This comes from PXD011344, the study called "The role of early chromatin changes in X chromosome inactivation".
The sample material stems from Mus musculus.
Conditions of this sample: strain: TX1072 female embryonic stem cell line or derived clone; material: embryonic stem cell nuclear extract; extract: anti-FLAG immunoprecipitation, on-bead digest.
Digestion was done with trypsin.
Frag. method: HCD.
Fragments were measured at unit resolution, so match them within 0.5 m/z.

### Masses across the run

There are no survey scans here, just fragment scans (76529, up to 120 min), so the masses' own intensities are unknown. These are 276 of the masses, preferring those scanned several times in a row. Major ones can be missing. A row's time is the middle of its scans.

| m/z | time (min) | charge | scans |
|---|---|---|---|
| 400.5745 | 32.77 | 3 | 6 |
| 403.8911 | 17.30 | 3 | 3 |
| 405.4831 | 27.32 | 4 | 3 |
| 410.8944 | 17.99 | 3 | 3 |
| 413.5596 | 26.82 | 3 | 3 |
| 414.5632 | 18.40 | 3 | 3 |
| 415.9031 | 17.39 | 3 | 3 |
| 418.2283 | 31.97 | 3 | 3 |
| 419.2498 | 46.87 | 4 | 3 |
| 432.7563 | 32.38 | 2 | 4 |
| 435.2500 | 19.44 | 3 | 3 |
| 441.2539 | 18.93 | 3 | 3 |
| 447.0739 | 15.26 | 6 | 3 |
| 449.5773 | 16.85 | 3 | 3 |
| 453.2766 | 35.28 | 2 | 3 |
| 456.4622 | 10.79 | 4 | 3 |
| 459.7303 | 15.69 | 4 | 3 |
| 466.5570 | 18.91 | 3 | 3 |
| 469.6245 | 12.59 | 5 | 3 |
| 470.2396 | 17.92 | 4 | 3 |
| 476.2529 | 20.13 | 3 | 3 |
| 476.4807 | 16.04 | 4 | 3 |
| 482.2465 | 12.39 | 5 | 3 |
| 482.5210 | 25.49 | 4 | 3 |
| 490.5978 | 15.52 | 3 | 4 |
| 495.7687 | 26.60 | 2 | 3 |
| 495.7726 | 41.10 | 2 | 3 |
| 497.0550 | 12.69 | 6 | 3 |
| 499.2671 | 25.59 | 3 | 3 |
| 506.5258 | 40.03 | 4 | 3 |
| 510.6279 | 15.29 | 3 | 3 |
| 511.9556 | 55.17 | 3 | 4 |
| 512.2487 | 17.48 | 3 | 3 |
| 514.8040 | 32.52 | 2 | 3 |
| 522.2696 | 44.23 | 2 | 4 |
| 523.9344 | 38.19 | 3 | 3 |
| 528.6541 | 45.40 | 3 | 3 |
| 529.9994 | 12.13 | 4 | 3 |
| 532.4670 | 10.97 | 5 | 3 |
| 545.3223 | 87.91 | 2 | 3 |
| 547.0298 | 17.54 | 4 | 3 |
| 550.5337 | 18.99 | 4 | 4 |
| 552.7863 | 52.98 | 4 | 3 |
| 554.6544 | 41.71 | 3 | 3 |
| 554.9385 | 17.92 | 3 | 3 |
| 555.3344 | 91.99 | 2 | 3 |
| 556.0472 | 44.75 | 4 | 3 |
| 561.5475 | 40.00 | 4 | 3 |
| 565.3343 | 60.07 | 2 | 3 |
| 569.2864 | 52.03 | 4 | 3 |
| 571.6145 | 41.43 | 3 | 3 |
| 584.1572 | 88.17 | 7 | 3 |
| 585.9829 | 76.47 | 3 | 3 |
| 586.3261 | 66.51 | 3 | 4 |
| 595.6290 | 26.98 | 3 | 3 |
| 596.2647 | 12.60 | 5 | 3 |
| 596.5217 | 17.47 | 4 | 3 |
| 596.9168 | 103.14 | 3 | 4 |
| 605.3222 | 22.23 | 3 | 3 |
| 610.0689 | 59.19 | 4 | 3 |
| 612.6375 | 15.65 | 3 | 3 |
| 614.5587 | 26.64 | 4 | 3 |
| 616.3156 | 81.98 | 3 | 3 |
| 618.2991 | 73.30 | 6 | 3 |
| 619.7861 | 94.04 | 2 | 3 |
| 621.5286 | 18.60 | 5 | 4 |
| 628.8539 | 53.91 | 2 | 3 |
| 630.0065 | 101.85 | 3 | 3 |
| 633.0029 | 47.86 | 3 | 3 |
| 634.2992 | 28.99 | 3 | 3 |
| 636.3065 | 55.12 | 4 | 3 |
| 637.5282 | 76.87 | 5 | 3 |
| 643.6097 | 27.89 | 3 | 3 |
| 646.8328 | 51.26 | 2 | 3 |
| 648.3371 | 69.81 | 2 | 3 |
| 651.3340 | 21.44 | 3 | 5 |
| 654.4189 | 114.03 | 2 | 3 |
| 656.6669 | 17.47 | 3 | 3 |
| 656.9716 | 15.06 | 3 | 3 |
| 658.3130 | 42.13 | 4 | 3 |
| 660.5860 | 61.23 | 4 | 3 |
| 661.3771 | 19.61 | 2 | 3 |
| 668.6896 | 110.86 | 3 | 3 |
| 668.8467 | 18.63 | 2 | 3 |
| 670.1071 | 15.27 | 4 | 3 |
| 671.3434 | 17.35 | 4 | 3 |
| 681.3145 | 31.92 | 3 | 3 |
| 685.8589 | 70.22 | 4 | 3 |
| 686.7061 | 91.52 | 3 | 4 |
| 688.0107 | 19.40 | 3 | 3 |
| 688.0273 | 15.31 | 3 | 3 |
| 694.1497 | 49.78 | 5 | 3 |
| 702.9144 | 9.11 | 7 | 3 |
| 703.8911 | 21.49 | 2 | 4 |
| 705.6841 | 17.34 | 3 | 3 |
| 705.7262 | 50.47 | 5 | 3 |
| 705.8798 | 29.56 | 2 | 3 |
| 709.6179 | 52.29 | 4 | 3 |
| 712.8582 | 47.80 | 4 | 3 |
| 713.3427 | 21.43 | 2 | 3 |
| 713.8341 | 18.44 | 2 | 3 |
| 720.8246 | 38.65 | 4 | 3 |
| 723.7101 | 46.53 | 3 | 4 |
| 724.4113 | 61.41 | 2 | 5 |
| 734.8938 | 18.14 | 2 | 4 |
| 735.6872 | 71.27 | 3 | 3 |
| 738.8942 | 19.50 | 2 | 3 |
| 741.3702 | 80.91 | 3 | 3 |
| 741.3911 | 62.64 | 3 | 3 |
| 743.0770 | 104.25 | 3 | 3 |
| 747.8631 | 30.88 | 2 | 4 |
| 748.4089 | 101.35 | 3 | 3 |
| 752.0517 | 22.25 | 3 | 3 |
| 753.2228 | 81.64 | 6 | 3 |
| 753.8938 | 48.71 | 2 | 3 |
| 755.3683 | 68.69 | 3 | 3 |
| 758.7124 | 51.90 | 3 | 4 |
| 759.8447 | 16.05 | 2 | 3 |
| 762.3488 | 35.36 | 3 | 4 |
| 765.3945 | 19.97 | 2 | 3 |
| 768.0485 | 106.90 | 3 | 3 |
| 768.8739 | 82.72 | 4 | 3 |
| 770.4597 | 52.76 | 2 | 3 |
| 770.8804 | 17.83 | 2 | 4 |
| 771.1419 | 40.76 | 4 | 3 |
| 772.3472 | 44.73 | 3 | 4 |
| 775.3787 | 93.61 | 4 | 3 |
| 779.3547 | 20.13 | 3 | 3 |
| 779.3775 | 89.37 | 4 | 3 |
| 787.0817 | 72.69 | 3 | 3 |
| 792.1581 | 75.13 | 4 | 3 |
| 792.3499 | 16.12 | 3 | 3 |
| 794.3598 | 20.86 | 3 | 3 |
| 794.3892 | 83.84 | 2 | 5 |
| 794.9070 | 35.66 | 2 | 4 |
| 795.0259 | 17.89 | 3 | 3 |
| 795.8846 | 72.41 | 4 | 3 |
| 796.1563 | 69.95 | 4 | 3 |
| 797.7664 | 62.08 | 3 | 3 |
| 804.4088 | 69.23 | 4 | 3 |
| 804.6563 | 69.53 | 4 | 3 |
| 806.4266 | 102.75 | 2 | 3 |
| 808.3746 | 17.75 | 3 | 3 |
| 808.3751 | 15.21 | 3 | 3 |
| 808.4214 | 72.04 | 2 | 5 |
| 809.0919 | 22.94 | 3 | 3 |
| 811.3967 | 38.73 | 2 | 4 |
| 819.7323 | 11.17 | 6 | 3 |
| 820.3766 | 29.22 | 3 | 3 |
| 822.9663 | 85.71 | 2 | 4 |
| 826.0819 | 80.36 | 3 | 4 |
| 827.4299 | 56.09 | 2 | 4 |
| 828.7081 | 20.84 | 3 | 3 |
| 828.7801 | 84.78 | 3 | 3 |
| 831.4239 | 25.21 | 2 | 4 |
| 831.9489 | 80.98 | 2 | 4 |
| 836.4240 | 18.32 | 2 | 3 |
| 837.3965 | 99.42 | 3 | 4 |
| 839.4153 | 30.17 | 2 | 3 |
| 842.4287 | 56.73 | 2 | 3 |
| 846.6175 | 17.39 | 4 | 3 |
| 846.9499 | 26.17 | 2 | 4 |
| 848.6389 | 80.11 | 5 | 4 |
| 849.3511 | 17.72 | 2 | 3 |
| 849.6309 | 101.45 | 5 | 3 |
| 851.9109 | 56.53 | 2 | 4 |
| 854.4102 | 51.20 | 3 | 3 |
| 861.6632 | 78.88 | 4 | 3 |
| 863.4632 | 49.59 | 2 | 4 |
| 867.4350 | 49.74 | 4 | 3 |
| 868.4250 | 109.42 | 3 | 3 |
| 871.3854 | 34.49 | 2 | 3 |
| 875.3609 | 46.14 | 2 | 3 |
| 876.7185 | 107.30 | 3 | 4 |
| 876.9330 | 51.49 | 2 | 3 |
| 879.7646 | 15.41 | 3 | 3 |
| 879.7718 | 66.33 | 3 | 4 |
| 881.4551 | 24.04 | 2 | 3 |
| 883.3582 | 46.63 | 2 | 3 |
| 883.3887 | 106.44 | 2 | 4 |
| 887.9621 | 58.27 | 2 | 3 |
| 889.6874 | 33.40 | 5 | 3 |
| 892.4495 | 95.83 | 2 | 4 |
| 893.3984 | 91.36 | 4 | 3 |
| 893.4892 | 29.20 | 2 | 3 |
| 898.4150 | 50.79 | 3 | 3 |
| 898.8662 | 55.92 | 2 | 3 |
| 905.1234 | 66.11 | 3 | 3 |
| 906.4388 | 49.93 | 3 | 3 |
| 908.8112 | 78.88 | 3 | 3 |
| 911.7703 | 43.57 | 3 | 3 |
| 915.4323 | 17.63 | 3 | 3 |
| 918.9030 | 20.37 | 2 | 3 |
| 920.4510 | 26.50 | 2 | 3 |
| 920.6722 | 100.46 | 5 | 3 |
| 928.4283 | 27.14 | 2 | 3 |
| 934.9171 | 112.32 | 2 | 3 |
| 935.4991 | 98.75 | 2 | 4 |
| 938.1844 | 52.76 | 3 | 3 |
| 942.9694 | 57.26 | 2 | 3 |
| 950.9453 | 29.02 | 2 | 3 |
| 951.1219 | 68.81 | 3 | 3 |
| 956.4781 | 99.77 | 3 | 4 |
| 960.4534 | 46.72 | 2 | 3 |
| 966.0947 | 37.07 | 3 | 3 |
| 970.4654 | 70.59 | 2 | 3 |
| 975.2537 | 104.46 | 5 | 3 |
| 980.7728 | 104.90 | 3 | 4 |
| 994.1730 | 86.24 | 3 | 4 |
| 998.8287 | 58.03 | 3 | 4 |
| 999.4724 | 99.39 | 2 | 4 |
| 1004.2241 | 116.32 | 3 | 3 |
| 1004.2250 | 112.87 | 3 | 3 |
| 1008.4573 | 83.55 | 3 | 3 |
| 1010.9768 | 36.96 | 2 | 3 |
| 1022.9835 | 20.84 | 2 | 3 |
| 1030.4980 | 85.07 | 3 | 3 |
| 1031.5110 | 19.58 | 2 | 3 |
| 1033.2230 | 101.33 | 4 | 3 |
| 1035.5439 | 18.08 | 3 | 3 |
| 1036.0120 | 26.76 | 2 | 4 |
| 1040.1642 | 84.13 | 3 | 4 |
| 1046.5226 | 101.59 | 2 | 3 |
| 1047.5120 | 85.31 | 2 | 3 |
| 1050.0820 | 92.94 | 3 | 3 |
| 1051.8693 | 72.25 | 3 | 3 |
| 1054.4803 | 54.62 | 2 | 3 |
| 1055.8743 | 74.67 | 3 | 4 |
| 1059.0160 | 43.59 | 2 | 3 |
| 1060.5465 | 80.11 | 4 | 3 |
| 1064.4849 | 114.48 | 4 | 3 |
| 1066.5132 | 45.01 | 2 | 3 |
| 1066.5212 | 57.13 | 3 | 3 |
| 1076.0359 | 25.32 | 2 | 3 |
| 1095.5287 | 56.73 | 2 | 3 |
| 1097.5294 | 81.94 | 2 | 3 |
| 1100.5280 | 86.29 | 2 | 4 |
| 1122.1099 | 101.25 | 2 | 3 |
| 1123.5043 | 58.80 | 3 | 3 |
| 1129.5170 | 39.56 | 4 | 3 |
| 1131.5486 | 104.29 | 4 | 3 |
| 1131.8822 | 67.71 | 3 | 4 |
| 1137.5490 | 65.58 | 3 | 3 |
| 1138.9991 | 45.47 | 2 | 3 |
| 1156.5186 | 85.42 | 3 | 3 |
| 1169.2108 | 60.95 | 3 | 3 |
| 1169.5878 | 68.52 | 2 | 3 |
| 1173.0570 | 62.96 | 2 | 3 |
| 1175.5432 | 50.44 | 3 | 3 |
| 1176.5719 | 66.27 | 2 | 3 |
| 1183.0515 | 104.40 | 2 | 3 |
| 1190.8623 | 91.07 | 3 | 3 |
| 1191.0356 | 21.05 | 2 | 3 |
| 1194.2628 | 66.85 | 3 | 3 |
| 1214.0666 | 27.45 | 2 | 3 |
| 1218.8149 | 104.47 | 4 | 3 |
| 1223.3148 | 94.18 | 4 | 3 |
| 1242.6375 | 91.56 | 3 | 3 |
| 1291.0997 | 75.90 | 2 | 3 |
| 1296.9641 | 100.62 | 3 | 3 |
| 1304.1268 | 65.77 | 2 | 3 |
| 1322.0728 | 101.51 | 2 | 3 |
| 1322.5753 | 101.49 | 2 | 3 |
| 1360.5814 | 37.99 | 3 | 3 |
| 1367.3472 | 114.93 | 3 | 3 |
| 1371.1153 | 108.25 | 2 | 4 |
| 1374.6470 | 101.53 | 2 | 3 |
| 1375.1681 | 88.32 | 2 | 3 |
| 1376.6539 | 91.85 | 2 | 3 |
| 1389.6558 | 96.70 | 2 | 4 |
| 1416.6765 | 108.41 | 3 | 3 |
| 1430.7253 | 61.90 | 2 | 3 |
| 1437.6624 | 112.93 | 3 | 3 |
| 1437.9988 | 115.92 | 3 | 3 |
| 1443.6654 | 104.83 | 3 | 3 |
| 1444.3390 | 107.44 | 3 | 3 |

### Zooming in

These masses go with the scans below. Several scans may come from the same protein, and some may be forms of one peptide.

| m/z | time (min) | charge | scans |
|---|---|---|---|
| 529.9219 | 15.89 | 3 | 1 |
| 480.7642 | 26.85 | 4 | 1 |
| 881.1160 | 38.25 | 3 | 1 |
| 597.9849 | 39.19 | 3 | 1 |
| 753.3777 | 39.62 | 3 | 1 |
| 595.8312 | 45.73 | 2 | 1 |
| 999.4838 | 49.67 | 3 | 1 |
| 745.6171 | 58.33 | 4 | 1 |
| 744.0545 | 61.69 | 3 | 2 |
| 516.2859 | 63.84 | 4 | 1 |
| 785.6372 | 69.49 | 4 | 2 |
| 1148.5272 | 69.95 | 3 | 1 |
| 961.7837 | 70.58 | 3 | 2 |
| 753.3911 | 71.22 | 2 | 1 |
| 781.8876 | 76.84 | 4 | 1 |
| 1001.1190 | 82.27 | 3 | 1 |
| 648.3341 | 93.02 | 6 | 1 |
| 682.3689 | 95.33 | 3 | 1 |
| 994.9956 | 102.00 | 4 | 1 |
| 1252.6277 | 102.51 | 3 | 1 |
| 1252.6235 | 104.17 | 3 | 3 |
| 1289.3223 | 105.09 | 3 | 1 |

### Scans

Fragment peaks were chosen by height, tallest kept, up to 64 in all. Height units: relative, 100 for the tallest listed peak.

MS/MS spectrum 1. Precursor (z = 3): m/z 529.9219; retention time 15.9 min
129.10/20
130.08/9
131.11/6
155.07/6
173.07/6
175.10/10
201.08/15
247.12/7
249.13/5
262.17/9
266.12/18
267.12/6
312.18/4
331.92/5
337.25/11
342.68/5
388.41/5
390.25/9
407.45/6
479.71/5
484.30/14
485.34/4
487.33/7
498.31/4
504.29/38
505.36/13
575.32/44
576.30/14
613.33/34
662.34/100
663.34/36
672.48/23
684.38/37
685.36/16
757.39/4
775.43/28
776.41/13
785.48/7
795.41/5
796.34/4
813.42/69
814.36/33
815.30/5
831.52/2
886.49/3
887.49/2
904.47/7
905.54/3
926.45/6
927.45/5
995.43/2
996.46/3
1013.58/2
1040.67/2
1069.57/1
What each peak is: y6 at 662.34, b7 at 813.42, y5 at 575.32, y4 at 504.29, b6 at 684.38, y6+i at 663.34, b5 at 613.33, b7+i at 814.36, y7 at 775.43, b2 at 266.12, b6+i at 685.36, y5+i at 576.30, b4 at 484.30, y4+i at 505.36, y7+i at 776.41, b3 at 337.25, y1 at 175.10, y3 at 390.25, y2 at 262.17, y8 at 904.47, y4-17 at 487.33, b7^2 at 407.45, b8 at 926.45, b2-17 at 249.13, b7-18 at 795.41, y7^2 at 388.41, b6^2 at 342.68, y6^2 at 331.92, y7-18 at 757.39, b9-18^2 at 498.31, b4+i at 485.34, y8+i at 905.54, y8-18 at 886.49, b9-17 at 996.46, b9 at 1013.58
Assignment: HQAFEAELSANQSR, near certain, 99%

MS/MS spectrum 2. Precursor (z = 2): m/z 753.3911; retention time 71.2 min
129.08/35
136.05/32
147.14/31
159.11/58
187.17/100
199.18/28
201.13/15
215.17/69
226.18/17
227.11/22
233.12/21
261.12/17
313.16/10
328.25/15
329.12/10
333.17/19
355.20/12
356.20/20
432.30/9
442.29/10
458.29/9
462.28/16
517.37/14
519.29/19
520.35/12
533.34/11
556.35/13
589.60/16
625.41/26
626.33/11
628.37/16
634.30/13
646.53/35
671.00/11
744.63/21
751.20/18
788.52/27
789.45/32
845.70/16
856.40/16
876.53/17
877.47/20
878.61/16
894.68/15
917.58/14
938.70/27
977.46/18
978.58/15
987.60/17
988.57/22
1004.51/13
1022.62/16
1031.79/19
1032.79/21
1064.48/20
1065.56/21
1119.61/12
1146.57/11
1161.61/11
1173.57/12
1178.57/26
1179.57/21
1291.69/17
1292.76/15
What each peak is: a2 at 187.17, b2 at 215.17, imm. W at 159.11, y10^2 at 646.53, y1-18 at 129.08, y1 at 147.14, y9 at 1178.57, prec-18^2 at 744.63, y9+i at 1179.57, y8 at 1064.48, y3 at 519.29, y2 at 333.17, y7 at 977.46, y10 at 1291.69, b9 at 987.60, y6 at 876.53, y10+i at 1292.76, b3 at 328.25, y4 at 634.30, b10 at 1173.57, b4 at 442.29
Assignment: TLLNSTNKDWWK, near certain, 99%

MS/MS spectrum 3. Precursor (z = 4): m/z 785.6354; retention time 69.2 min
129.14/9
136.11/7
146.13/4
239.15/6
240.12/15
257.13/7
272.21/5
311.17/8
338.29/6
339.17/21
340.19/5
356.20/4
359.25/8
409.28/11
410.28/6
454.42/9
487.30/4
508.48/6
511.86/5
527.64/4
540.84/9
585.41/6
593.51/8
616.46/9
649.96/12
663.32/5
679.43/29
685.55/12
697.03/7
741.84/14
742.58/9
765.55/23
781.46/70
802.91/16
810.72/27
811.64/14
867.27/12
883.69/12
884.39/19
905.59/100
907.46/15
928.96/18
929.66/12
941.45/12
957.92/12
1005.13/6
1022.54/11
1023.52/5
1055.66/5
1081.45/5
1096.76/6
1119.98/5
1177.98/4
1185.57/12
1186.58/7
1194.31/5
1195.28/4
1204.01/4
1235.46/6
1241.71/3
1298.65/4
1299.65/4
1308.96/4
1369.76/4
What each peak is: y23^3 at 905.59, prec-18^4 at 781.46, b3-17 at 339.17, b8-17 at 884.39, y24^3 at 928.96, b2-17 at 240.12, y7 at 907.46, y10^2 or b12-18^2 at 649.96, y9 at 1185.57, y11^2 at 685.55, y8 at 1022.54, b4-18 at 409.28, y5 at 616.46, b2^2 at 129.14, y7^2 at 454.42, y3 at 359.25, y9^2 at 593.51, imm. Y at 136.11, y9+i at 1186.58, b2 at 257.13, b2-18 at 239.15, y17^2 at 1005.13, b3-18 at 338.29, y21^2 at 1235.46, y18^2 at 1055.66, y8+i at 1023.52, y2 at 272.21, y19^2 at 1119.98, y8^2 at 511.86, y4 at 487.30, y22^2 at 1308.96, b3 at 356.20, y11 at 1369.76
Assignment: QQVAPM[Oxidation]DDETGKELVLALYDYQEKSPR, near certain, 99%

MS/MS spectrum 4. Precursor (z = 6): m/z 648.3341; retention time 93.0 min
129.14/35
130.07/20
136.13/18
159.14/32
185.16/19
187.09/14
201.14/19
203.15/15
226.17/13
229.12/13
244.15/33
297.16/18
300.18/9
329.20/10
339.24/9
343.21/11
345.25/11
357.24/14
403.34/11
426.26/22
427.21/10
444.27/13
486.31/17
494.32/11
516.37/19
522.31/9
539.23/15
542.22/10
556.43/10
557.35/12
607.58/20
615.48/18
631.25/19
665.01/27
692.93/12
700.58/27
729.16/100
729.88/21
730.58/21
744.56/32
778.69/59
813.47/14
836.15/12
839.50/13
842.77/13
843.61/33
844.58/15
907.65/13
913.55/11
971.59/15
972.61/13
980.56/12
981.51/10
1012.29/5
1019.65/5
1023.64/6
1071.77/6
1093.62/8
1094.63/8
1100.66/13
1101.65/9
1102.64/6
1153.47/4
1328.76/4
What each peak is: y13^2 at 729.16, y14^2 at 778.69, y1-18 at 129.14, y7 at 843.61, imm. W at 159.14, y6 at 744.56, y11^2 at 665.01, y12^2 at 700.58, b4-18 at 426.26, y10^2 or b10^2 at 607.58, y4 at 516.37, b2 at 201.14, b3-18 at 297.16, y5 at 615.48, y8^2 at 486.31, y8 at 971.59, y7+i at 844.58, b5-18 at 539.23, b7 at 813.47, y9 at 1100.66, b4 at 444.27, y16^2 at 907.65, b14^2 at 836.15, b5 at 557.35, y3 at 403.34, y9+i at 1101.65, y19^2 at 1071.77, y11 at 1328.76
Assignment: EANELQQWITEKEAALTNEEVGADLEQVEVLQKK via the M+2 peak, very likely, 95%

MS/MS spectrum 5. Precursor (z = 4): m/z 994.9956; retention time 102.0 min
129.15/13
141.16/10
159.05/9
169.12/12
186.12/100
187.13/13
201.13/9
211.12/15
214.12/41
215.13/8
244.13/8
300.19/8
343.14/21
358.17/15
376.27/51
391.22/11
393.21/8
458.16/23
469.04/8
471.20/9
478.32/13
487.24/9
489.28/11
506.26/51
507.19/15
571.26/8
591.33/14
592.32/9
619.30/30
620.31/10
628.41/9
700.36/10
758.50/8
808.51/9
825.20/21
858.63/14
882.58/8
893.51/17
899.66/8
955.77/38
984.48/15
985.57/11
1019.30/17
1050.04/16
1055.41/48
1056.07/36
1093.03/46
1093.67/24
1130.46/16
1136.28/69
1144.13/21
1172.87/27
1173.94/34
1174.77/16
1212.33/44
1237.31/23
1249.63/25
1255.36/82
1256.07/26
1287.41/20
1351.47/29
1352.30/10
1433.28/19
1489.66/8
What each peak is: a2 at 186.12, y32^3 at 1255.36, y29^3 at 1136.28, y27^3 at 1055.41, y28^3 at 1093.03, y31^3 at 1212.33, b2 at 214.12, y25^3 at 955.77, y30^3 at 1173.94, y24^2 at 1351.47, y21^2 at 1172.87, y22^2 or b21-18^2 at 1237.31, b4 at 458.16, b3 at 343.14, y14^2 or y22^3 at 825.20, y20^2 at 1144.13, y18^2 at 1019.30, b6 at 700.36, imm. W at 159.05, b5 at 571.26, y26^2 at 1489.66, y15^2 at 882.58, y6 at 758.50
Assignment: NVEDIELWLYEVEGHLASDDYGKDLTNVQNLQKK via the M+1 peak, toss-up, 45%; alternatively NVEDIELWLYEVEGHLASDDYGKDLTNVQN[Deamidated]LQKK, long shot, 10%; alternatively NVEDIELWLYEVEGHLASDDYGKDLTN[Deamidated]VQNLQKK, long shot, 10%; alternatively NVEDIELWLYEVEGHLASDDYGKDLTNVQ[Deamidated]NLQKK, long shot, 10%

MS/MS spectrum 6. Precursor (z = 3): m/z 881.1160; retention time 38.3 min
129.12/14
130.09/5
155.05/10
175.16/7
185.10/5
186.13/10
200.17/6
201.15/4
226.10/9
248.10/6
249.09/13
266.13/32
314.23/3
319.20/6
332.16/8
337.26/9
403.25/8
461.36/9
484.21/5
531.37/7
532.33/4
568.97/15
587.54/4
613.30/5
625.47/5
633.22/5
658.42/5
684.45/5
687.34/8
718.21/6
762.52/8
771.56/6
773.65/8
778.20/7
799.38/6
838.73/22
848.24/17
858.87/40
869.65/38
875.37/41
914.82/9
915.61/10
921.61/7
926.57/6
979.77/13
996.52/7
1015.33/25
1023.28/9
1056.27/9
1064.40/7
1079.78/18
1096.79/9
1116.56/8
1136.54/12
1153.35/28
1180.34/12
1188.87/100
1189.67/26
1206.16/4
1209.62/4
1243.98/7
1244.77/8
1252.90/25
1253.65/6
Compared with scan 1, this peptide measures about 1053.58 Da heavier. Recurring here: that scan's b2, b3, b4, b5 and b6. Moved by the same mass, divided by the ion's charge: scan 1's y6^2 to 858.87 (y16^2 here), y7^2 to 914.82 (y17^2 here).
What each peak is: y22^2 at 1188.87, prec-18^3 at 875.37, y16^2 at 858.87, b2 at 266.13, y21^2 at 1153.35, y23^2 at 1252.90, y19^2 at 1015.33, y20^2 at 1079.78, y1-18 at 129.12, y18^2 at 979.77, b2-17 at 249.09, y17^2 at 914.82, b19^2 at 1056.27, b3 at 337.26, y7 at 773.65, y4 at 403.25, y3 at 332.16, y5 at 531.37, b9-17 at 996.52, b3-18 at 319.20, b2-18 at 248.10, b4 at 484.21, b6 at 684.45, y12^2 at 658.42, b5 at 613.30, y3-18 at 314.23
Assignment: HQAFEAELSANQSRIDALEKAGQK, near certain, 99%

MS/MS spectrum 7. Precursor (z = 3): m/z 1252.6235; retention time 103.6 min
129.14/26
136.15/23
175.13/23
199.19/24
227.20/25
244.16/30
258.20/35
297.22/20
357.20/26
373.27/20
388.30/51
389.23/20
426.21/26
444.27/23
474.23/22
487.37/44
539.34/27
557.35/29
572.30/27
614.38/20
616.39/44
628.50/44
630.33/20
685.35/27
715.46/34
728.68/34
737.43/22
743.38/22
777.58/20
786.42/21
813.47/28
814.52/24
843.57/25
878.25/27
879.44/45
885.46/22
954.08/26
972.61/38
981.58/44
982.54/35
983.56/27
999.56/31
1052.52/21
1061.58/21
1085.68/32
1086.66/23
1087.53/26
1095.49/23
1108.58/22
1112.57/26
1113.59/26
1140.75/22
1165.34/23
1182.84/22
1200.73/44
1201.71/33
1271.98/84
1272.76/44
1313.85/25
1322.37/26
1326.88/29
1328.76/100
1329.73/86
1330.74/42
What each peak is: y12 at 1328.76, y12+i at 1329.73, y23^2 at 1271.98, y3 at 388.30, y5 at 616.39, y10 at 1200.73, y4 at 487.37, y26^3 or b8-18 at 981.58, y8 at 972.61, y2-17 at 258.20, y6 at 715.46, y10+i at 1201.71, y9 at 1085.68, b8 at 999.56, b5 at 557.35, b24-18^2 at 1326.88, b7 at 813.47, b5-18 at 539.34, b6 at 685.35, b9 at 1112.57, y24^2 at 1322.37, y1-18 at 129.14, b4-18 at 426.21, y7 at 843.57, y9+i at 1086.66, b4 at 444.27, b9-17 at 1095.49, b3-18 at 297.22
Assignment: EANELQQWITEKEAALTNEEVGADLEQVEVLQK via the M+1 peak, toss-up, 40%; alternatively EANELQQWITEKEAALTN[Deamidated]EEVGADLEQVEVLQK, long shot, 30%; alternatively EANELQQ[Deamidated]WITEKEAALTNEEVGADLEQVEVLQK, long shot, 5%

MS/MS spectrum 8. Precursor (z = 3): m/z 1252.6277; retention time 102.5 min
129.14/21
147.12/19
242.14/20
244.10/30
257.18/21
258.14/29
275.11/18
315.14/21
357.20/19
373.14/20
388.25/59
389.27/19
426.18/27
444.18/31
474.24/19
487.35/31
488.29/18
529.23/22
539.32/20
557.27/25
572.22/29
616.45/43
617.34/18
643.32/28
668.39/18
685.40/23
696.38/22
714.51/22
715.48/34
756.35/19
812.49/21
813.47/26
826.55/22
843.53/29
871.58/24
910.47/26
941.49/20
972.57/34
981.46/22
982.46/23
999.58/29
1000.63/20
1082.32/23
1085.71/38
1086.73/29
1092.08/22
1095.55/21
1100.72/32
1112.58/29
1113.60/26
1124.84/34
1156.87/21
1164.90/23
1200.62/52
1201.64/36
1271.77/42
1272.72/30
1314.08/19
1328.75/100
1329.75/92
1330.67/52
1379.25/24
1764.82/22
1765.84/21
What each peak is: y12 at 1328.75, y12+i at 1329.75, y3 at 388.25, y10 at 1200.62, y5 at 616.45, y11 at 1271.77, y9 at 1085.71, y10+i at 1201.64, y8 at 972.57, y6 at 715.48, b4 at 444.18, y4 at 487.35, y11+i at 1272.72, y9+i at 1086.73, y7 at 843.53, b8 at 999.58, y2-17 at 258.14, b9 at 1112.58, b4-18 at 426.18, b7 at 813.47, b5 at 557.27, b15^2 at 871.58, b8-17 at 982.46, b6 at 685.40, b20^2 at 1164.90, b8-18 at 981.46, y7-17 at 826.55, y13^2 at 714.51, y1-18 at 129.14, b9-17 at 1095.55, y2-18 at 257.18, b3 at 315.14, b5-18 at 539.32, b8+i at 1000.63, y3+i at 389.27, y1 at 147.12, y2 at 275.11, b6-17 at 668.39, y5+i at 617.34
Assignment: EANELQQWITEKEAALTNEEVGADLEQVEVLQK via the M+1 peak, likely, 65%; alternatively EANELQQWITEKEAALTN[Deamidated]EEVGADLEQVEVLQK, long shot, 15%

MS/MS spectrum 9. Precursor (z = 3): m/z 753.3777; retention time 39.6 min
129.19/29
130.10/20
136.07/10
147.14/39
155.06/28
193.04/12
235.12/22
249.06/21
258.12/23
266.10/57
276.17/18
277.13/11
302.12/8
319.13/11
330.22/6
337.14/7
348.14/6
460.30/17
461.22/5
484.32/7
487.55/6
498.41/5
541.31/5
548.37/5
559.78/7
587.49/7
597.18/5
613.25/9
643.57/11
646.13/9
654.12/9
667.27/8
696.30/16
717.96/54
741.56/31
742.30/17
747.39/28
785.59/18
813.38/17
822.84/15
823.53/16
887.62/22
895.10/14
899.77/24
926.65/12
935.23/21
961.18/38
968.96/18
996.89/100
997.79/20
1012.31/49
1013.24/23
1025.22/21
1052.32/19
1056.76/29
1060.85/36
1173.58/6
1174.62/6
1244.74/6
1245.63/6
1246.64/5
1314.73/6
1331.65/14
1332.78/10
What each peak is: y18^2 at 996.89, b2 at 266.10, y1 at 147.14, y17^2 at 961.18, y19^2 at 1060.85, y1-18 at 129.19, prec-18^3 at 747.39, b16^2 at 899.77, y2-18 at 258.12, y16^2 at 887.62, b2-17 at 249.06, b17^2 at 935.23, b14^2 at 785.59, y2 at 276.17, y4 at 460.30, b7 at 813.38, y15^2 at 822.84, y12 at 1331.65, b3-18 at 319.13, y12+i at 1332.78, b5 at 613.25, b6-17 at 667.27, b3 at 337.14, b4 at 484.32, y10^2 at 587.49, y12-17 at 1314.73, y11 at 1244.74, y10 at 1173.58, y4+i at 461.22
Assignment: HQAFEAELSANQSRIDALEK via the M+1 peak, very likely, 85%

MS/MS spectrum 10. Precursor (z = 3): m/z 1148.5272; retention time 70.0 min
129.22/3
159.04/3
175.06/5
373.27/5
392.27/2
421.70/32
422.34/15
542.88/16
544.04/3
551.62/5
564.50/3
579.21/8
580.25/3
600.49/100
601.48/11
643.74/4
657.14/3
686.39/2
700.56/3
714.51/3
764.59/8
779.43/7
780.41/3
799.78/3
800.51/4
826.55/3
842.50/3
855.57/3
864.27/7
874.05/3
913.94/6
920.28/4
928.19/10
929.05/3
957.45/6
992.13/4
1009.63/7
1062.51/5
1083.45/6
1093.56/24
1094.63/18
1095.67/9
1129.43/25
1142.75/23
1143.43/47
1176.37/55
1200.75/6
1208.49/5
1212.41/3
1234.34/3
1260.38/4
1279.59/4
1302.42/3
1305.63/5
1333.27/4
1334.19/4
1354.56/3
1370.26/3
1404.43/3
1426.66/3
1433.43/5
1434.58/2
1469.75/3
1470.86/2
What each peak is: b10^2 at 600.49, b20^2 at 1176.37, b7^2 at 421.70, y9 at 1093.56, prec-18^3 at 1142.75, y9+i at 1094.63, b9^2 at 542.88, b16^2 at 928.19, y4 at 579.21, b13^2 at 764.59, y6 at 779.43, b17^2 at 1009.63, y1 at 175.06, b25^2 at 1433.43, y10 at 1208.49, b23^2 at 1333.27, y11 at 1279.59, b7 at 842.50, y6+i at 780.41, y4+i at 580.25, y12 at 1426.66, b12^2 at 700.56
Assignment: ASQRRQDLEDSLQAQQYFADANEAESWMR, near certain, 99%

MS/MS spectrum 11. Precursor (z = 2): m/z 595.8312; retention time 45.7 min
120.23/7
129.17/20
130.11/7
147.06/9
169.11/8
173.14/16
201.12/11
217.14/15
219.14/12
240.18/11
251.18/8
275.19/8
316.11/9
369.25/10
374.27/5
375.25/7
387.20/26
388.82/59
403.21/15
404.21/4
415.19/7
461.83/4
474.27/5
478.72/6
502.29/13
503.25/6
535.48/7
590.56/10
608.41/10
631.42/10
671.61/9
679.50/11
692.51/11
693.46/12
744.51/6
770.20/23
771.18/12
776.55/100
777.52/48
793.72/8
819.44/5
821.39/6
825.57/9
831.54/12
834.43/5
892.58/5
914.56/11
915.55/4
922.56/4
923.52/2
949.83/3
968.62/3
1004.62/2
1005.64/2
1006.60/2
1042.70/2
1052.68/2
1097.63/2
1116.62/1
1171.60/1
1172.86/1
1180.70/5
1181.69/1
What each peak is: y7 at 776.55, y7^2 at 388.82, y7+i at 777.52, a4 at 387.20, y1-18 at 129.17, y6 at 679.50, y5 at 608.41, y1 at 147.06, b3 at 316.11, y2 at 275.19, b2 at 169.11, imm. F at 120.23, b4 at 415.19, y3 at 374.27, y9-18 at 1004.62
Assignment: [Gln->pyro-Glu]-QGFVPAAYVKK, near certain, 99%

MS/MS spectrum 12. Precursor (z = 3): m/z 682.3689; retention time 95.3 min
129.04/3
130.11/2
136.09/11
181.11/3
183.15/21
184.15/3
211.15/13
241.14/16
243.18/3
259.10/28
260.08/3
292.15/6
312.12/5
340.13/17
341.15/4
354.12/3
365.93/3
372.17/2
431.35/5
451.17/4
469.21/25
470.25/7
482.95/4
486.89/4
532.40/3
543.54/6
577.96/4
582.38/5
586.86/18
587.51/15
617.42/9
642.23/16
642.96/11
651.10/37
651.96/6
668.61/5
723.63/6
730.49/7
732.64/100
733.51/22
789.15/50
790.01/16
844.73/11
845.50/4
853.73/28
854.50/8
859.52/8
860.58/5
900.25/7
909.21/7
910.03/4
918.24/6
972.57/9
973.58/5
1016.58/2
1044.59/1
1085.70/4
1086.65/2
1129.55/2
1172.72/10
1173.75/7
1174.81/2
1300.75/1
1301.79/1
What each peak is: y12^2 at 732.64, y13^2 at 789.15, y11^2 at 651.10, y14^2 at 853.73, b4 at 469.21, a2 at 183.15, y10^2 at 586.86, b3 at 340.13, b2 at 211.15, imm. Y at 136.09, y14-18^2 at 844.73, y10 at 1172.72, y5 at 617.42, y8 at 972.57, y7 at 859.52, y6 at 730.49, y10+i at 1173.75, b4+i at 470.25, y15^2 at 918.24, y9^2 at 543.54, y3 at 431.35, b5 at 582.38, y7+i at 860.58, a3 at 312.12, y8+i at 973.58, y8^2 at 486.89, y10-18^2 at 577.96, y9 at 1085.70, b4-18 at 451.17, y1-18 at 129.04, y6^2 at 365.93, y9+i at 1086.65, y11 at 1300.75, y11+i at 1301.79
Assignment: [Gln->pyro-Glu]-QVEELYQSLLELGEKRK, near certain, 99%

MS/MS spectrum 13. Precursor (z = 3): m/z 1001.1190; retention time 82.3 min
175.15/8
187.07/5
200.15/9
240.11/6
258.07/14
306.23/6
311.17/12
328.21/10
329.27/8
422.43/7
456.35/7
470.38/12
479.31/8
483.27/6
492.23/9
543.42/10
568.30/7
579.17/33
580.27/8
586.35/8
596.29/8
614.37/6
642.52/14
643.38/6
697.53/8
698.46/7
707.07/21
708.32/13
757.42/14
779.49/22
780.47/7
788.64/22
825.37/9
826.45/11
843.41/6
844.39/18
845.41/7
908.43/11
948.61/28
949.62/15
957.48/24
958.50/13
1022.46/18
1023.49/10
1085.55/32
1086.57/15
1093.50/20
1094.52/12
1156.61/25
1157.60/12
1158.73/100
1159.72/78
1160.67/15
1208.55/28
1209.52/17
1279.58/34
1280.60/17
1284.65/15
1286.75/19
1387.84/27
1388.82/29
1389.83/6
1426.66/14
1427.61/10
Against scan 10, this peptide measures about 442.22 Da lighter. The peaks in common include scan 10's y1, y4, y9, y10, y11 and y12. Moved by the same mass, divided by the ion's charge: that scan's b12^2 to 479.31 (b8^2 here), b13^2 to 543.42 (b9^2 here), b16^2 to 707.07 (b12^2 here), b17^2 to 788.64 (b13^2 here).
What each peak is: y11 at 1279.58, y4 at 579.17, b9 at 1085.55, y10 at 1208.55, b10 at 1156.61, b8 at 957.48, b13^2 at 788.64, y6 or b13-18^2 at 779.49, b12^2 at 707.07, y9 at 1093.50, b7 at 844.39, y8 at 1022.46, y11+i at 1280.60, y10+i at 1209.52, b11 at 1284.65, b9+i at 1086.57, b6 at 757.42, y12 at 1426.66, b8+i at 958.50, y5 at 708.32, b10+i at 1157.60, y9+i at 1094.52, y7 at 908.43, b7-18 at 826.45, b9^2 at 543.42, y8+i at 1023.49, y12+i at 1427.61, y3 at 492.23, y1 at 175.15, y4+i at 580.27, b8^2 at 479.31, b7+i at 845.41, a5 at 614.37, y2 at 306.23
Assignment: RQDLEDSLQAQQYFADANEAESWMR, near certain, 99%

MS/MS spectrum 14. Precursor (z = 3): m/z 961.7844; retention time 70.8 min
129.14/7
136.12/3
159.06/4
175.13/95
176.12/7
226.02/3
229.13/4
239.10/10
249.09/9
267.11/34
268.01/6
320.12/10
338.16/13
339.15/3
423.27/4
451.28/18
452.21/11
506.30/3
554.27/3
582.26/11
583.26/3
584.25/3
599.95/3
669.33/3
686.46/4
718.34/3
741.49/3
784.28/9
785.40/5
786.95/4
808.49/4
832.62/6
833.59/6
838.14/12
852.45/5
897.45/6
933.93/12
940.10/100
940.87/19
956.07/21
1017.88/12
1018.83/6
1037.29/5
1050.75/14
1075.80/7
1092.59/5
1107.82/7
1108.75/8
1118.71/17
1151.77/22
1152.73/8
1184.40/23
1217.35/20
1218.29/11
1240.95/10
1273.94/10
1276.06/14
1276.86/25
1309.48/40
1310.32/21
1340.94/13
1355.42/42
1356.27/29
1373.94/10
What each peak is: y1 at 175.13, b25^2 at 1355.42, y24^2 at 1309.48, b2 at 267.11, y21^2 at 1151.77, prec-18^3 at 956.07, y22^2 at 1217.35, b4 at 451.28, y19^2 at 1050.75, b3 at 338.16, b5 at 582.26, y25^2 at 1373.94, y23^2 at 1273.94, a2 at 239.10, b3-18 at 320.12, b2-18 at 249.09, b7 at 784.28, b8 at 897.45, b7+i at 785.40, a4 at 423.27, a5 at 554.27, b5+i at 583.26, imm. Y at 136.12, b6 at 669.33
Assignment: HEALMSDLSAYGSSIQALREQAQSC[Dioxidation]R, long shot, 30%

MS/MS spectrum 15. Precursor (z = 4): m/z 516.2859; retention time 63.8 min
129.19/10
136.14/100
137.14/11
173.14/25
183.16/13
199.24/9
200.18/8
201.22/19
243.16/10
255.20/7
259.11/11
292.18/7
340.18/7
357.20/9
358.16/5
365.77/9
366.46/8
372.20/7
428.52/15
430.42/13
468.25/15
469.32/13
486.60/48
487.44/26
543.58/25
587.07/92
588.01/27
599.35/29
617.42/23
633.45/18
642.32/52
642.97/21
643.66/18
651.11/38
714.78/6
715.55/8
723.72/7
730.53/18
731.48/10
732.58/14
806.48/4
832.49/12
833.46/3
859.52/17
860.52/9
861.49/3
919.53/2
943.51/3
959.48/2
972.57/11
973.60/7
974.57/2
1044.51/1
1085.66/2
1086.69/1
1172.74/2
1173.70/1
Compared with scan 12, the neutral mass is about 17.03 Da heavier. The peaks in common include scan 12's y8, y8^2, y9, y9^2, y10, y10^2, y11^2 and y12^2. Shifted by that mass: that scan's b3 to 357.20, b5 to 599.35.
What each peak is: imm. Y at 136.14, y10^2 at 587.07, y8^2 at 486.60, y11^2 at 651.11, b5 at 599.35, y9^2 at 543.58, y5 at 617.42, y6 at 730.53, y7 at 859.52, b4-18 at 468.25, y12^2 at 732.58, y7^2 at 430.42, y8 at 972.57, y6+i at 731.48, y1-18 at 129.19, y6^2 at 365.77, y7+i at 860.52, b3 at 357.20, b3-17 at 340.18, y8+i at 973.60, y9 at 1085.66, y10 at 1172.74, b8-18 at 959.48, y9+i at 1086.69, y10+i at 1173.70
Assignment: QVEELYQSLLELGEKRK, near certain, 99%

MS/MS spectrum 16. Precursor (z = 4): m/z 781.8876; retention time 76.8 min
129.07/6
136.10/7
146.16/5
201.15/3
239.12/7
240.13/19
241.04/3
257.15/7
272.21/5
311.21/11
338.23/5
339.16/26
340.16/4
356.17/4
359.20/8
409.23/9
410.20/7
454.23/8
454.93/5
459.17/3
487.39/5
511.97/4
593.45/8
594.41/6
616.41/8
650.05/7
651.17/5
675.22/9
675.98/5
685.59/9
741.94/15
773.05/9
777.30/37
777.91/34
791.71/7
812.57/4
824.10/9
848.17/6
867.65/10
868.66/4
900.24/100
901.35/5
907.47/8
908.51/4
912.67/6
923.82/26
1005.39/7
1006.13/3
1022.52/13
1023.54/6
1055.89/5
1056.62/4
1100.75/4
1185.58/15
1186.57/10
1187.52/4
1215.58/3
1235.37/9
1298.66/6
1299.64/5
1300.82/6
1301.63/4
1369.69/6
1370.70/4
What each peak is: y23^3 at 900.24, prec-18^4 at 777.30, y24^3 at 923.82, b3-17 at 339.16, b2-17 at 240.13, y12^2 at 741.94, y9 at 1185.58, y8 at 1022.52, y9+i at 1186.57, y22^3 at 867.65, y11^2 at 685.59, y21^2 at 1235.37, b4-18 at 409.23, y21^3 at 824.10, y9^2 at 593.45, y7 at 907.47, y5 at 616.41, y3 at 359.20, y7^2 at 454.23, b2 at 257.15, imm. Y at 136.10, b2-18 at 239.12, y22^2 at 1300.82, y14^2 at 848.17, y10 at 1298.66, y8+i at 1023.54, y15^2 at 912.67, y11 at 1369.69, b3-18 at 338.23, y4 at 487.39, y2 at 272.21, y10+i at 1299.64, y7+i at 908.51, y11+i at 1370.70, b3 at 356.17, y8^2 at 511.97
Assignment: QQVAPMDDETGKELVLALYDYQEKSPR via the M+1 peak, very likely, 85%

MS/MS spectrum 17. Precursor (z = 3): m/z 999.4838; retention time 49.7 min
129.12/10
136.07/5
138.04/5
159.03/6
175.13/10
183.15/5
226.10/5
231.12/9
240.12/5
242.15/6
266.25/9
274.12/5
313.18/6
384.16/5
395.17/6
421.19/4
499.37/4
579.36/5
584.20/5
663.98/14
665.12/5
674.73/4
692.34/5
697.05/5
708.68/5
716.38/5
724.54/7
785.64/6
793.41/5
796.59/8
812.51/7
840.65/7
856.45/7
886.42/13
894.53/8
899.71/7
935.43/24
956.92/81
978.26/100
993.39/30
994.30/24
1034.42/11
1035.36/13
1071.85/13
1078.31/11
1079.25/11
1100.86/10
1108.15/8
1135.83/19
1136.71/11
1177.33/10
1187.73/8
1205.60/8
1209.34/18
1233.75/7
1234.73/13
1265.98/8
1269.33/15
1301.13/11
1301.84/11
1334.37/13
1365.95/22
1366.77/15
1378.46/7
What each peak is: y18^2 at 978.26, y26^3 at 956.92, prec-18^3 at 993.39, y25^2 at 1365.95, y21^2 at 1135.83, y22^2 at 1209.34, b20-18^2 at 1079.25, y24^2 at 1301.13, y19^2 at 1034.42, y1 at 175.13, b2 at 266.25, b3 at 395.17, y6 at 692.34, b5 at 579.36, imm. Y at 136.07, y3^2 at 183.15
Assignment: KHEALM[Oxidation]SDLSAYGSSIQALREQAQSCR via the M+1 peak, long shot, 35%

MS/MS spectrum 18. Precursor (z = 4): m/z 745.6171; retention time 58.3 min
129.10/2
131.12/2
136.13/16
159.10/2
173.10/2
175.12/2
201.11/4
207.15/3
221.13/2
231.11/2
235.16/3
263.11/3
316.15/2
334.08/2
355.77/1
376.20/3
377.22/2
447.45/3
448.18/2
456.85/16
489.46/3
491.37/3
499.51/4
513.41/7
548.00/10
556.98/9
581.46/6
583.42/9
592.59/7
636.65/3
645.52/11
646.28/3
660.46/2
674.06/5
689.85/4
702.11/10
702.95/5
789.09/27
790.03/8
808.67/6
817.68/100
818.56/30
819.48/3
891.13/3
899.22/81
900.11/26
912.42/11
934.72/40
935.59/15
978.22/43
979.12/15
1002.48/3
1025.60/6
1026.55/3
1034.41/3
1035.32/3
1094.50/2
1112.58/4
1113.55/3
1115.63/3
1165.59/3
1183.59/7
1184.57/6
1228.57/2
What each peak is: y15^2 at 817.68, y16^2 at 899.22, y18^2 at 978.22, y17^2 at 934.72, y14^2 at 789.09, imm. Y at 136.13, b8^2 at 456.85, b8 at 912.42, y11^2 at 645.52, b10-18^2 at 548.00, y12^2 or b13^2 at 702.11, b10^2 at 556.98, b11-18^2 at 583.42, b9^2 at 513.41, b11 at 1183.59, b9 at 1025.60, y10^2 at 581.46, b11+i at 1184.57, b10 at 1112.58, b9+i at 1026.55, b11-18 at 1165.59, y8^2 at 489.46, b10+i at 1113.55, b10-18 at 1094.50, y1 at 175.12
Assignment: KHEALMSDLSAYGSSIQALREQAQSCR, very likely, 90%

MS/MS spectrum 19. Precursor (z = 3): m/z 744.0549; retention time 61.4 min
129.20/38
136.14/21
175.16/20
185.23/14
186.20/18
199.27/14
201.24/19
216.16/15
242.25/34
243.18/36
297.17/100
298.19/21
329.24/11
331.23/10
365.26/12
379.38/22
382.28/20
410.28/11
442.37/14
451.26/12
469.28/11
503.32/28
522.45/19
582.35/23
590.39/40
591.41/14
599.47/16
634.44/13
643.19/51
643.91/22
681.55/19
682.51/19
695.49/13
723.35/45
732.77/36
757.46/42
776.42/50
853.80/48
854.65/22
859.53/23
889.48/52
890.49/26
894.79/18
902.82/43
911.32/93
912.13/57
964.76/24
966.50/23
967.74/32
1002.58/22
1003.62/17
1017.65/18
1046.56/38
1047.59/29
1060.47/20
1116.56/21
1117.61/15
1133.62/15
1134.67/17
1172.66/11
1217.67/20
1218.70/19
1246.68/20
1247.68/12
What each peak is: b3 at 297.17, y15^2 at 911.32, y14^2 at 853.80, y1-18 at 129.20, y12^2 at 732.77, y16^2 at 967.74, b17^2 at 964.76, y7 at 859.53, imm. Y at 136.14, y18^2 at 1060.47, y3^2 at 216.16, b18^3 at 695.49, y10 at 1172.66, b4 at 410.28
Assignment: [Gln->pyro-Glu]-QGQIDNQYQSLLELGEKRK, near certain, 99%

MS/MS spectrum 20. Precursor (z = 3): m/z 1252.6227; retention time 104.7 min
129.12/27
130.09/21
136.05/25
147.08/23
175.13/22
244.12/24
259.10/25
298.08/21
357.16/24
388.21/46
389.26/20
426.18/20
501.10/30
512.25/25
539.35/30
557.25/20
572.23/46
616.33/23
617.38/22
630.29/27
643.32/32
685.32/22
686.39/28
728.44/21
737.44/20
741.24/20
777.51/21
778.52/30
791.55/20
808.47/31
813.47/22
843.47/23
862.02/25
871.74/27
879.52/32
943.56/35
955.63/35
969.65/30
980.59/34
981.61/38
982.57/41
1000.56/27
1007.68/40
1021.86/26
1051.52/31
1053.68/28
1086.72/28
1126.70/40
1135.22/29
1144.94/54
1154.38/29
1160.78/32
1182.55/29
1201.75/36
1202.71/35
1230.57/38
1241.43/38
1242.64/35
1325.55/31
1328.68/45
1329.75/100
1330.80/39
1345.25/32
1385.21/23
What each peak is: y12 at 1329.75, y12+i at 1330.80, y10 at 1201.75, b17-18^2 at 969.65, y9 at 1086.72, y1-18 at 129.12, b15^2 at 871.74, y2-17 at 259.10, y1 at 147.08, b7 at 813.47, b6 at 685.32, b3-17 at 298.08, b5 at 557.25, b4-18 at 426.18
Assignment: EANELQQWITEKEAALTNEEVGADLEQVEVLQ[Deamidated]K, long shot, 25%; alternatively EANELQQWITEKEAALTNEEVGADLEQ[Deamidated]VEVLQK, long shot, 20%; alternatively EANELQQWITEKEAALTNEEVGADLEQVEVLQK via the M+1 peak, long shot, 5%; alternatively EANELQ[Deamidated]QWITEKEAALTNEEVGADLEQVEVLQK, long shot, 5%

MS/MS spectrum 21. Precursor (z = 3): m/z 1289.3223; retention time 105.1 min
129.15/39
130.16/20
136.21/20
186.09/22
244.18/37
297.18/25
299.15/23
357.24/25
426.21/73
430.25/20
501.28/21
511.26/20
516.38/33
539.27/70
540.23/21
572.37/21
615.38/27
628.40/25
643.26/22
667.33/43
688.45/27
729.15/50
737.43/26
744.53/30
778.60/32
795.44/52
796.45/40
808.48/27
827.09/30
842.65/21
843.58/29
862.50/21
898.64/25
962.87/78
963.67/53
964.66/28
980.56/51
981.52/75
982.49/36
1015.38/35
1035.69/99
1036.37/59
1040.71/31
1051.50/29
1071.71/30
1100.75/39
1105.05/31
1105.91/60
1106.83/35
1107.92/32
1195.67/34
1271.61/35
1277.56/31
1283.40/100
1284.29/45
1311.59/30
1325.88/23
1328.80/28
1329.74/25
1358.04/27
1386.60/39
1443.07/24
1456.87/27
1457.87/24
What each peak is: prec-18^3 at 1283.40, b4-18 at 426.21, b5-18 at 539.27, y13^2 at 729.15, b6-18 at 667.33, y1-18 at 129.15, y9 at 1100.75, y25^2 at 1386.60, y18^2 at 1015.38, y23^2 at 1271.61, y4 at 516.38, y6 at 744.53, y19^2 at 1071.71, y7 at 843.58, y11 at 1328.80, y5 at 615.38, y13 at 1456.87, y11+i at 1329.74, b3-18 at 297.18, y13+i at 1457.87, y26^2 at 1443.07, b11 at 1325.88, b5-18+i at 540.23
Assignment: EANELQQ[Ammonia-loss]WITEKEAALTNEEVGADLEQVEVLQKK, toss-up, 50%; alternatively EANELQ[Ammonia-loss]QWITEKEAALTNEEVGADLEQVEVLQKK, long shot, 10%

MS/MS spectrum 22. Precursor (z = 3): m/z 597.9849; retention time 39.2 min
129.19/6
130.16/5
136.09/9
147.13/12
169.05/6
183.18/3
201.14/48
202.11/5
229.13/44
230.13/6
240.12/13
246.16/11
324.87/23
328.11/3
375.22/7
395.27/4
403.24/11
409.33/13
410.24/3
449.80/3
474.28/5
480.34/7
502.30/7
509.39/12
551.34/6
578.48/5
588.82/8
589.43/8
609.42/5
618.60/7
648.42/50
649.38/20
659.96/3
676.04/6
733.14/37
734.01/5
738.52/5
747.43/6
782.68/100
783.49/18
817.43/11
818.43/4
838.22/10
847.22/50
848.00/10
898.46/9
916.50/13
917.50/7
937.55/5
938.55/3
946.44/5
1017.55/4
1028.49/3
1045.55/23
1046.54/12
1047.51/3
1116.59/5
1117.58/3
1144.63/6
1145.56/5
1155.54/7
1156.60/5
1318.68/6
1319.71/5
What each peak is: y14^2 at 782.68, y15^2 at 847.22, y6 at 648.42, a2 at 201.14, b2 at 229.13, y13^2 at 733.14, y6^2 at 324.87, b9 at 1045.55, y6+i at 649.38, y3 at 409.33, b9+i at 1046.54, y1 at 147.13, y2 at 246.16, y15-18^2 at 838.22, imm. Y at 136.09, b8 at 898.46, y4 at 480.34, y11^2 at 618.60, b10 at 1144.63, y5 at 551.34, y7 at 747.43, y12^2 at 676.04, y1-18 at 129.19, b10+i at 1145.56, b9-17 at 1028.49, b8^2 at 449.80, y3+i at 410.24, b3 at 328.11
Assignment: VEVNDRQGFVPAAYVK, near certain, 99%

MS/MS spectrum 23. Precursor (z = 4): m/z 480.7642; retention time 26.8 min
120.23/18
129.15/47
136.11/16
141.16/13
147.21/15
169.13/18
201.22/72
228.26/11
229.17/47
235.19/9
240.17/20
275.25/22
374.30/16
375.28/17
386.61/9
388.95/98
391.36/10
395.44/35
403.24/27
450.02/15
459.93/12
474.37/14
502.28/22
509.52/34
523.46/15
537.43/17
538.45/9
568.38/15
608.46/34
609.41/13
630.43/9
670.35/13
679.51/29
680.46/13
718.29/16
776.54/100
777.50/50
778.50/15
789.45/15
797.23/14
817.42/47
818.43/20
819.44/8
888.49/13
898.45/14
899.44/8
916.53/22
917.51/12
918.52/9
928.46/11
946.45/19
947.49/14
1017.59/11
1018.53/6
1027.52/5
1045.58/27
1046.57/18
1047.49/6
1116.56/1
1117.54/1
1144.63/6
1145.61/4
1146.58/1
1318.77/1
Relative to scan 22, this peptide measures about 128.09 Da heavier. The peaks in common include scan 22's b2, b8, b8^2, b9, b10 and y1. Moved by the same mass: that scan's y2 to 374.30 (y3 here), y3 to 537.43 (y4 here), y4 to 608.46 (y5 here), y5 to 679.51 (y6 here), y6 to 776.54 (y7 here).
What each peak is: y7 at 776.54, y7^2 at 388.95, a2 at 201.22, y7+i at 777.50, y1-18 at 129.15, b2 at 229.17, y5 at 608.46, y6 at 679.51, b9 at 1045.58, y2 at 275.25, b9+i at 1046.57, imm. F at 120.23, y4 at 537.43, imm. Y at 136.11, y3 at 374.30, b9^2 at 523.46, y1 at 147.21, b8^2 at 450.02, b8 at 898.45, y14^2 at 797.23, y6+i at 680.46, y5+i at 609.41, b8+i at 899.44, b10 at 1144.63, b9-18 at 1027.52, b10+i at 1145.61
Assignment: VEVNDRQGFVPAAYVKK, near certain, 99%

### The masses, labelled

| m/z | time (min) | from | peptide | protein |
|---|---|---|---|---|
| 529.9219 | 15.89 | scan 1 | HQAFEAELSANQSR | Sptan1 |
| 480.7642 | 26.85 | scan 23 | VEVNDRQGFVPAAYVKK | Sptan1 |
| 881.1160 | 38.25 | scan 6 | HQAFEAELSANQSRIDALEKAGQK | Sptan1 |
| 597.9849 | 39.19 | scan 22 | VEVNDRQGFVPAAYVK | Sptan1 |
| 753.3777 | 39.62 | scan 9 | HQAFEAELSANQSRIDALEK via the M+1 peak | Sptan1 |
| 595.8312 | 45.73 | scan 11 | [Gln->pyro-Glu]-QGFVPAAYVKK | Sptan1 |
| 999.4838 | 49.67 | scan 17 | KHEALM[Oxidation]SDLSAYGSSIQALREQAQSCR via the M+1 peak (only a guess) | Sptan1, if the peptide is right |
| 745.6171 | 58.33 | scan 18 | KHEALMSDLSAYGSSIQALREQAQSCR | Sptan1 |
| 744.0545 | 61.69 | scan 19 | [Gln->pyro-Glu]-QGQIDNQYQSLLELGEKRK | a variant or close relative of Sptan1 |
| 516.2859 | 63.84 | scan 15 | QVEELYQSLLELGEKRK | Sptan1 |
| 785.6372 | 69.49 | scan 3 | QQVAPM[Oxidation]DDETGKELVLALYDYQEKSPR | Sptan1 |
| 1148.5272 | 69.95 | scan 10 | ASQRRQDLEDSLQAQQYFADANEAESWMR | Sptan1 |
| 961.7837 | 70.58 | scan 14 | HEALMSDLSAYGSSIQALREQAQSC[Dioxidation]R (only a guess) | Sptan1, if the peptide is right |
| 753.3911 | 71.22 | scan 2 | TLLNSTNKDWWK | Sptan1 |
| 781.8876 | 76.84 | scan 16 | QQVAPMDDETGKELVLALYDYQEKSPR via the M+1 peak | Sptan1 |
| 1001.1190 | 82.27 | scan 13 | RQDLEDSLQAQQYFADANEAESWMR | Sptan1 |
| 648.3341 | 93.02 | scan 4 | EANELQQWITEKEAALTNEEVGADLEQVEVLQKK via the M+2 peak | Sptan1 |
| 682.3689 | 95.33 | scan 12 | [Gln->pyro-Glu]-QVEELYQSLLELGEKRK | Sptan1 |
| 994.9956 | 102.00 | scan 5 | NVEDIELWLYEVEGHLASDDYGKDLTNVQNLQKK via the M+1 peak (only a guess) | Sptan1, if the peptide is right |
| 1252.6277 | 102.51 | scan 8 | EANELQQWITEKEAALTNEEVGADLEQVEVLQK via the M+1 peak (uncertain) | Sptan1 |
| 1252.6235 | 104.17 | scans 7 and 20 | EANELQQWITEKEAALTNEEVGADLEQVEVLQK via the M+1 peak (only a guess) | Sptan1, if the peptide is right |
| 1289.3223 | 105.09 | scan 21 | EANELQQ[Ammonia-loss]WITEKEAALTNEEVGADLEQVEVLQKK (uncertain) | Sptan1, if the peptide is right |

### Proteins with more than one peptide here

- Scans 1, 2, 3, 4, 6, 8, 9, 10, 11, 12, 13, 15, 16, 18, 19, 22 and 23: 15 peptides of Spectrin alpha chain, non-erythrocytic 1 (Sptan1, P16546) or of its close relatives. Scans 5, 7, 14, 17, 20 and 21 may belong here too.